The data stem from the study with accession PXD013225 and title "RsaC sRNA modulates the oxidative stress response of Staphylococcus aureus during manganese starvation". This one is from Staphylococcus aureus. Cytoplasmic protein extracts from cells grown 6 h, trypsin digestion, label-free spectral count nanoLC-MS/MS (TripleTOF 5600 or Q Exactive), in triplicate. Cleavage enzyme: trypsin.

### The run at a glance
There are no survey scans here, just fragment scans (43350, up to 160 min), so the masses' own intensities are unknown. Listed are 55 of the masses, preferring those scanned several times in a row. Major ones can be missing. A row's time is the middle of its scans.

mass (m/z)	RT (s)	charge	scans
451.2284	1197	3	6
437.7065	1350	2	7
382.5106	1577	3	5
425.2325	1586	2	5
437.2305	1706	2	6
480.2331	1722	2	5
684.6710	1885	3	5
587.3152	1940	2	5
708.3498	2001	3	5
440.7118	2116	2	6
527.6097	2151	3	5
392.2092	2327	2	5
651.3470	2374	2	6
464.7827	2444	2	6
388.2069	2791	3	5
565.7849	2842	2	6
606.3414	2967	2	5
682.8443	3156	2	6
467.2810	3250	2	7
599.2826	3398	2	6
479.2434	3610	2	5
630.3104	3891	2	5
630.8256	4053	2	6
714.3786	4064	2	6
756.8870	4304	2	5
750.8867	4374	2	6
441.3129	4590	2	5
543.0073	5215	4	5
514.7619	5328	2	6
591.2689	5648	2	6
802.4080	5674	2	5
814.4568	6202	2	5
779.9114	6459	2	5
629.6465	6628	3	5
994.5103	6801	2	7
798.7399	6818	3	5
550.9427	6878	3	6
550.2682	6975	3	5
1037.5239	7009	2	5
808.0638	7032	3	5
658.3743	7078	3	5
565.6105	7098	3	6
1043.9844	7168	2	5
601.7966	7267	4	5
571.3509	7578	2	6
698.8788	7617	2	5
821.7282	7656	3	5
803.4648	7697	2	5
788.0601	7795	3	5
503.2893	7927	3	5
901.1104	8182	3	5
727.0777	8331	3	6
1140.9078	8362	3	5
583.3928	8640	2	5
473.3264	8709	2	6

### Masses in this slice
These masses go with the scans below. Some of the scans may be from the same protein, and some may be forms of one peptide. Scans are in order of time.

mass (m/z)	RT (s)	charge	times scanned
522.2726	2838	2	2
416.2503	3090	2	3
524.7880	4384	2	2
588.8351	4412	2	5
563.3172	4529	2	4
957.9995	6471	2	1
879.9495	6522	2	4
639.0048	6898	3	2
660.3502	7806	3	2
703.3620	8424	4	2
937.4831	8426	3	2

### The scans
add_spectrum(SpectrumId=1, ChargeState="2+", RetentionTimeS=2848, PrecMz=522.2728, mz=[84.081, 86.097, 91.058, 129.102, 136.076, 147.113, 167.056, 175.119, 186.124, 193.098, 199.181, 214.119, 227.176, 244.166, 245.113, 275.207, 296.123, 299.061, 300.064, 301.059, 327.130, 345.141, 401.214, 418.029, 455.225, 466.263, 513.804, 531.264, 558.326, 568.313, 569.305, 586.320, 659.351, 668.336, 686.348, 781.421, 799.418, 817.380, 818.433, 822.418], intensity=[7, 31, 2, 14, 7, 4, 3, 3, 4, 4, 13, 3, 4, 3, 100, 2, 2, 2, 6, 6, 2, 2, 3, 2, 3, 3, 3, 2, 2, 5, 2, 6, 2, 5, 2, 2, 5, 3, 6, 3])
ID: NVKDQTIPE [fairly high]
Protein: GNAT family N-acetyltransferase (GJH15_06730, A0A6A8FE35)
Peak annotations: 84.08 is K-NH3 immonium | 86.10 is L/I immonium | 186.12 is a2 | 214.12 is b2 | 245.11 is y2 | 327.13 is int(DQT-H2O) | 345.14 is int(DQT) | 668.34 is b6-H2O | 686.35 is b6 | 781.42 is b7-H2O | 799.42 is b7

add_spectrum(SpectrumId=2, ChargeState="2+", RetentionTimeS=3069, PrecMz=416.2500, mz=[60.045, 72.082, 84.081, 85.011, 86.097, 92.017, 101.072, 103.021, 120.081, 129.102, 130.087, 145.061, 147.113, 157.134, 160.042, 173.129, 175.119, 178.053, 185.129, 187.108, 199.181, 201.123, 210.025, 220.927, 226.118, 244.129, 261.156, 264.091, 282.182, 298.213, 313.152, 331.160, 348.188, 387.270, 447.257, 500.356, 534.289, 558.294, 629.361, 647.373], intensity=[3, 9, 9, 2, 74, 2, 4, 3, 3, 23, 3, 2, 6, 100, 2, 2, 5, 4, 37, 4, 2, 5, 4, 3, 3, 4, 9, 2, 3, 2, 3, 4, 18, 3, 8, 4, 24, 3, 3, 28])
ID: AILSVSNK [high]
Protein: Bifunctional purine biosynthesis protein PurH (purH, P67543)
Peak annotations: 60.05 is S immonium | 72.08 is V immonium | 84.08 is K-NH3 immonium | 86.10 is L/I immonium | 129.10 is y1-H2O | 130.09 is y1-NH3 | 147.11 is y1 | 157.13 is a2 | 173.13 is int(LS-CO) | 185.13 is b2 | 187.11 is int(SV) | 201.12 is int(LS) | 244.13 is y2-NH3 | 261.16 is y2 | 298.21 is b3 | 331.16 is y3-NH3 | 348.19 is y3 | 447.26 is y4 | 534.29 is y5 | 629.36 is y6-H2O | 647.37 is y6

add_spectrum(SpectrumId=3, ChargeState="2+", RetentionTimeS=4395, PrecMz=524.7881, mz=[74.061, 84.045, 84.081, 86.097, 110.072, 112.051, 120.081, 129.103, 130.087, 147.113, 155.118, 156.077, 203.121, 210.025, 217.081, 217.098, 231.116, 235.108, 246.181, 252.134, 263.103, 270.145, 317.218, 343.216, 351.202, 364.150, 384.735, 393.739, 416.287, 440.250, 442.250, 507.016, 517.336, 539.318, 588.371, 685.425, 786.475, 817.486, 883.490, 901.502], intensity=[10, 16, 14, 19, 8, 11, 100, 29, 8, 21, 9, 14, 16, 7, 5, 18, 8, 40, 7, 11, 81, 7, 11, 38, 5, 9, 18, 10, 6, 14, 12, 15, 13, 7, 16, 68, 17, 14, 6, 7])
ID: FDTPATVAVK [high]
Protein: a variant or close relative of Bifunctional purine biosynthesis protein PurH (purH, P67543)
Peak annotations: 74.06 is T immonium | 84.08 is K-NH3 immonium | 120.08 is F immonium | 129.10 is y1-H2O | 130.09 is y1-NH3 | 147.11 is y1 | 217.08 is int(DT) | 235.11 is a2 | 246.18 is y2 | 252.13 is int(TPA-H2O) | 263.10 is b2 | 270.15 is int(TPA) | 317.22 is y3 | 343.22 is y7 2+ | 364.15 is b3 | 384.74 is y8-H2O 2+ | 393.74 is y8 2+ | 416.29 is y4 | 440.25 is int(PATVA) | 442.25 is y9-H2O 2+ | 517.34 is y5 | 539.32 is int(PATVAV) | 588.37 is y6 | 685.43 is y7 | 786.48 is y8 | 883.49 is y9-H2O | 901.50 is y9

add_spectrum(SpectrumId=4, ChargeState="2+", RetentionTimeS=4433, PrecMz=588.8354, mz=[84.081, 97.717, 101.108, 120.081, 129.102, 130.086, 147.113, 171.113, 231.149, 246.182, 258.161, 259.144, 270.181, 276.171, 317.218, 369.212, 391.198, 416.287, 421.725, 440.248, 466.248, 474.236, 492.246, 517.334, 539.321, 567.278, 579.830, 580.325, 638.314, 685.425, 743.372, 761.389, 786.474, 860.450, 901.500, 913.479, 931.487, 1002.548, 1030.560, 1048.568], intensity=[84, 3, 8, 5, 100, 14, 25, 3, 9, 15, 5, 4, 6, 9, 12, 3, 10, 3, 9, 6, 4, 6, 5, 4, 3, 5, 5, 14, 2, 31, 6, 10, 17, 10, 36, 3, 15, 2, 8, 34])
Against scan 3, this peptide measures about 128.09 Da heavier. Shared peaks include that scan's y1, y2, y3, y4, y5, y7, y8 and y9. Moved by the same mass: that scan's b2 to 391.20 (b3 here), b3 to 492.25 (b4 here).
ID: KFDTPATVAVK [high]
Protein: a variant or close relative of Bifunctional purine biosynthesis protein PurH (purH, P67543)
Peak annotations: 84.08 is K-NH3 immonium | 101.11 is a1 | 120.08 is F immonium | 129.10 is y1-H2O | 130.09 is y1-NH3 | 147.11 is y1 | 171.11 is int(VA) | 246.18 is y2 | 258.16 is b2-H2O | 259.14 is b2-NH3 | 270.18 is int(VAV) | 276.17 is b2 | 317.22 is y3 | 369.21 is int(PATV) | 391.20 is b3 | 416.29 is y4 | 421.73 is b8-H2O 2+ | 440.25 is int(PATVA) | 466.25 is b9 2+ | 474.24 is b4-H2O | 492.25 is b4 | 517.33 is y5 | 539.32 is int(PATVAV) | 579.83 is prec-H2O 2+ | 580.33 is prec-NH3 2+ | 685.43 is y7 | 743.37 is b7-H2O | 761.39 is b7 | 786.47 is y8 | 860.45 is b8 | 901.50 is y9 | 913.48 is b9-H2O | 931.49 is b9 | 1030.56 is b10 | 1048.57 is y10

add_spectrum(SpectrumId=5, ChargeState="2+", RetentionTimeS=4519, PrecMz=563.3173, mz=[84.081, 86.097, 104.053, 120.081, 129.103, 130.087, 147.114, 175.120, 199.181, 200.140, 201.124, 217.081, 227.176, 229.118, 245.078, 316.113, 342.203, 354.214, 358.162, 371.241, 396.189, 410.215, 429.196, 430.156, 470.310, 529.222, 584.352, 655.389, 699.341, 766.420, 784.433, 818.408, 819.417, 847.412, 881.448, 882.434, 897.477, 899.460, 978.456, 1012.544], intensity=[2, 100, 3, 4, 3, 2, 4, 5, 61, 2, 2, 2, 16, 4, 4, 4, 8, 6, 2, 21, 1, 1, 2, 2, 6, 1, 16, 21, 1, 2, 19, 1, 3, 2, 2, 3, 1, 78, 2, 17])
ID: ILDEANVPVR [high]
Protein: Bifunctional purine biosynthesis protein PurH (purH, P67543)
Peak annotations: 86.10 is L/I immonium | 175.12 is y1 | 199.18 is a2 | 201.12 is int(LD-CO) | 217.08 is int(DE-CO) | 227.18 is b2 | 229.12 is int(LD) | 245.08 is int(DE) | 316.11 is int(DEA) | 342.20 is b3 | 354.21 is y3-NH3 | 358.16 is int(LDE) | 371.24 is y3 | 429.20 is int(LDEA) | 430.16 is int(DEAN) | 470.31 is y4 | 584.35 is y5 | 655.39 is y6 | 766.42 is y7-H2O | 784.43 is y7 | 881.45 is y8-H2O | 882.43 is y8-NH3 | 899.46 is y8 | 1012.54 is y9

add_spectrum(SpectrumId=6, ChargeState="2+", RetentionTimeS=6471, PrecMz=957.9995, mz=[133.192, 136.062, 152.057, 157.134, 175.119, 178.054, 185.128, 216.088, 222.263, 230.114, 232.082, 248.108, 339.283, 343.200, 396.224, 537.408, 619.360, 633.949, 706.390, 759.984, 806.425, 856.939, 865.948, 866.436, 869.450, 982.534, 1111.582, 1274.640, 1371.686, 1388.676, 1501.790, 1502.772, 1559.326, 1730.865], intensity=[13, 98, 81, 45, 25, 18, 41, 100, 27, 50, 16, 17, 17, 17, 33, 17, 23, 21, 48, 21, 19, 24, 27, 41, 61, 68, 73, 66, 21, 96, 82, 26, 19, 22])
ID: ALTQLNYELYSTGGTKR [high]
Protein: Bifunctional purine biosynthesis protein PurH (purH, P67543)
Peak annotations: 157.13 is a2 | 175.12 is y1 | 185.13 is b2 | 230.11 is int(TQ) | 343.20 is int(LTQ) | 396.22 is b4-H2O | 619.36 is y6 | 706.39 is y7 | 806.43 is y14-H2O 2+ | 856.94 is y15-H2O 2+ | 865.95 is y15 2+ | 869.45 is y8 | 982.53 is y9 | 1111.58 is y10 | 1274.64 is y11 | 1388.68 is y12 | 1501.79 is y13 | 1730.87 is y15

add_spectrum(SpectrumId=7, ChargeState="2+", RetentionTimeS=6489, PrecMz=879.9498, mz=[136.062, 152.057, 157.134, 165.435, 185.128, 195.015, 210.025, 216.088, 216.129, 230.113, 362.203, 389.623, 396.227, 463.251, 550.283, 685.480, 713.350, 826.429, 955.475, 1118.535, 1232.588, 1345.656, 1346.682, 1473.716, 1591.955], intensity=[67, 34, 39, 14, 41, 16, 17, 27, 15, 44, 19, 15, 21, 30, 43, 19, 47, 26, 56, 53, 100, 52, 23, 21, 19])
Compared with scan 6, the neutral mass is about 156.10 Da lighter. Shared peaks include that scan's b2. Moved by the same mass: that scan's y6 to 463.25 (y5 here), y7 to 550.28 (y6 here), y8 to 713.35 (y7 here), y9 to 826.43 (y8 here), y10 to 955.48 (y9 here).
ID: ALTQLNYELYSTGGTK [high]
Protein: Bifunctional purine biosynthesis protein PurH (purH, P67543)
Peak annotations: 157.13 is a2 | 185.13 is b2 | 230.11 is int(TQ) | 362.20 is y4 | 396.23 is b4-H2O | 463.25 is y5 | 550.28 is y6 | 713.35 is y7 | 826.43 is y8 | 955.48 is y9 | 1118.54 is y10 | 1232.59 is y11 | 1345.66 is y12 | 1473.72 is y13

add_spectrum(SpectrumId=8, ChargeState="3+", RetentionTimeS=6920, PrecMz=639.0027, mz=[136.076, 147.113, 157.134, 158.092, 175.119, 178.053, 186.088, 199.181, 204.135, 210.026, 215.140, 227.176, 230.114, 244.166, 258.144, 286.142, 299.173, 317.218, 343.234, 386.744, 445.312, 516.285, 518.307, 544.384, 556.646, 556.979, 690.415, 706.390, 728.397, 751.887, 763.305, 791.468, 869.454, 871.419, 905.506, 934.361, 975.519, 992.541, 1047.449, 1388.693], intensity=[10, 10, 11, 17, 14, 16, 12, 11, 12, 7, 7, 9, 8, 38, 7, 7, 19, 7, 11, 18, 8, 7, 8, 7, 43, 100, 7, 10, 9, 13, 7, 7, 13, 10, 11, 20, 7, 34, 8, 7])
The same neutral mass as scan 6, at another charge, but 7 min later. Recurring here: scan 6's y1, y7, y8 and y12.
ID: ALTQLNYELYSTGGTKR [fairly high]
Protein: Bifunctional purine biosynthesis protein PurH (purH, P67543)
Peak annotations: 136.08 is Y immonium | 157.13 is a2 | 158.09 is y1-NH3 | 175.12 is y1 | 518.31 is y5 | 706.39 is y7 | 869.45 is y8 | 1388.69 is y12

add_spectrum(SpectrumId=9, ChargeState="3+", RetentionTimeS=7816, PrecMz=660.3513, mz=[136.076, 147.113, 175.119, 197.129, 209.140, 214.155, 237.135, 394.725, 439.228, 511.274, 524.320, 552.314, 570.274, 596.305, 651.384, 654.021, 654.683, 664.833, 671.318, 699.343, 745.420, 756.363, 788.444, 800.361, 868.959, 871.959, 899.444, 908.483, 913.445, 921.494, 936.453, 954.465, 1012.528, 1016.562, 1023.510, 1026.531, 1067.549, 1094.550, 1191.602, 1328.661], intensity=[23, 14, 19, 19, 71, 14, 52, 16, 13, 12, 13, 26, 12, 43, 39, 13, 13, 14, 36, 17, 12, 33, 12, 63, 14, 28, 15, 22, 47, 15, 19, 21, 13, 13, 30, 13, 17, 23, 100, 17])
ID: HVTTIVHPADYQEVLTR [high]
Protein: a variant or close relative of Bifunctional purine biosynthesis protein PurH (purH, P67543)
Peak annotations: 136.08 is Y immonium | 175.12 is y1 | 209.14 is a2 | 237.14 is b2 | 394.73 is b7 2+ | 439.23 is b4 | 524.32 is a5 | 552.31 is b5 | 596.31 is y10 2+ | 651.38 is b6 | 664.83 is y11 2+ | 745.42 is y6 | 788.44 is b7 | 871.96 is y15 2+ | 908.48 is y7 | 921.49 is y16 2+ | 1023.51 is y8 | 1094.55 is y9 | 1191.60 is y10 | 1328.66 is y11

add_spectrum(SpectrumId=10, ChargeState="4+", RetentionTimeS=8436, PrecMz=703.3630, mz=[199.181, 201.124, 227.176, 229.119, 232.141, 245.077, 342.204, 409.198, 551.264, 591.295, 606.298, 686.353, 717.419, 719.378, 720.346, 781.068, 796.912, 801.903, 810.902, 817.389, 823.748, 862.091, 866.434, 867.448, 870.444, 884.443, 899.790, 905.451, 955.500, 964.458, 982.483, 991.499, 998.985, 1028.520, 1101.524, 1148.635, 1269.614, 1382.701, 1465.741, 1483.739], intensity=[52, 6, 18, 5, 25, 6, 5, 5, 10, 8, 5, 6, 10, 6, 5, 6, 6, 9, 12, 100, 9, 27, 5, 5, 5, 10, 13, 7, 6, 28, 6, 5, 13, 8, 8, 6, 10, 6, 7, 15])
ID: ILDEANVPVRSVSDLTHFPEIMDGR [fairly high]
Protein: Bifunctional purine biosynthesis protein PurH (purH, P67543)
Peak annotations: 199.18 is a2 | 201.12 is int(LD-CO) | 227.18 is b2 | 229.12 is int(LD) | 232.14 is y2 | 245.08 is int(DE) | 342.20 is b3 | 409.20 is y7 2+ | 551.26 is y9 2+ | 591.30 is y5 | 720.35 is y6 | 817.39 is y7 | 823.75 is y22 3+ | 862.09 is y23 3+ | 899.79 is y24 3+ | 964.46 is y8 | 1028.52 is y18 2+ | 1101.52 is y9

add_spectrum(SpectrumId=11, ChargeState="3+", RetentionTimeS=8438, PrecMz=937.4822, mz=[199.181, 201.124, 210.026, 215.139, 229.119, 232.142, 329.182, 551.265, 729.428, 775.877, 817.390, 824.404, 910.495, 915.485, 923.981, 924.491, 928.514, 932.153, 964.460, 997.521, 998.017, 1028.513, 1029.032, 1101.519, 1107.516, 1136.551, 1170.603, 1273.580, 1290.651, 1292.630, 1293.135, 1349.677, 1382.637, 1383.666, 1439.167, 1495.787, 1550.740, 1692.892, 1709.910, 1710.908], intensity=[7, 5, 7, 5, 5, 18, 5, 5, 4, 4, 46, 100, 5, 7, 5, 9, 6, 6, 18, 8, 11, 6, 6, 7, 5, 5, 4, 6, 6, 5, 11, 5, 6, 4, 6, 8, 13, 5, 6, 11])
Same neutral mass as scan 10, in a different charge state and at about the same time. The peaks in common include that scan's y2, y7, y8, y9, y9 2+ and y18 2+.
ID: ILDEANVPVRSVSDLTHFPEIMDGR [fairly high]
Protein: Bifunctional purine biosynthesis protein PurH (purH, P67543)
Peak annotations: 199.18 is a2 | 232.14 is y2 | 551.27 is y9 2+ | 817.39 is y7 | 915.49 is b17-NH3 2+ | 923.98 is b17 2+ | 924.49 is b17 2+ M+1 | 964.46 is y8 | 997.52 is b18 2+ | 998.02 is b18 2+ M+1 | 1028.51 is y18 2+ | 1101.52 is y9 | 1170.60 is y21 2+ | 1292.63 is y23 2+ | 1293.14 is y23 2+ M+1 | 1495.79 is b14 | 1692.89 is b16-NH3 | 1709.91 is b16 | 1710.91 is b16 M+1

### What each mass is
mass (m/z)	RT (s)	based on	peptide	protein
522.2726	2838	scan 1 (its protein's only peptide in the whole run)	NVKDQTIPE	GNAT family N-acetyltransferase (A0A6A8FE35) (rests on one peptide)
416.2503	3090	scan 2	AILSVSNK	purH
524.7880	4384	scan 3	FDTPATVAVK	a variant or close relative of purH
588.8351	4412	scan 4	KFDTPATVAVK	a variant or close relative of purH
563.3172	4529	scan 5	ILDEANVPVR	purH
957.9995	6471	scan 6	ALTQLNYELYSTGGTKR	purH
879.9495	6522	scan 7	ALTQLNYELYSTGGTK	purH
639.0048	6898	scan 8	ALTQLNYELYSTGGTKR	purH
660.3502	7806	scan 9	HVTTIVHPADYQEVLTR	a variant or close relative of purH
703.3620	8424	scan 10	ILDEANVPVRSVSDLTHFPEIMDGR	purH
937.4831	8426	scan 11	ILDEANVPVRSVSDLTHFPEIMDGR	purH

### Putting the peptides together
- Scans 2, 3, 4, 5, 6, 7, 8, 9, 10 and 11: 8 peptides of Bifunctional purine biosynthesis protein PurH (purH, P67543) or of its close relatives.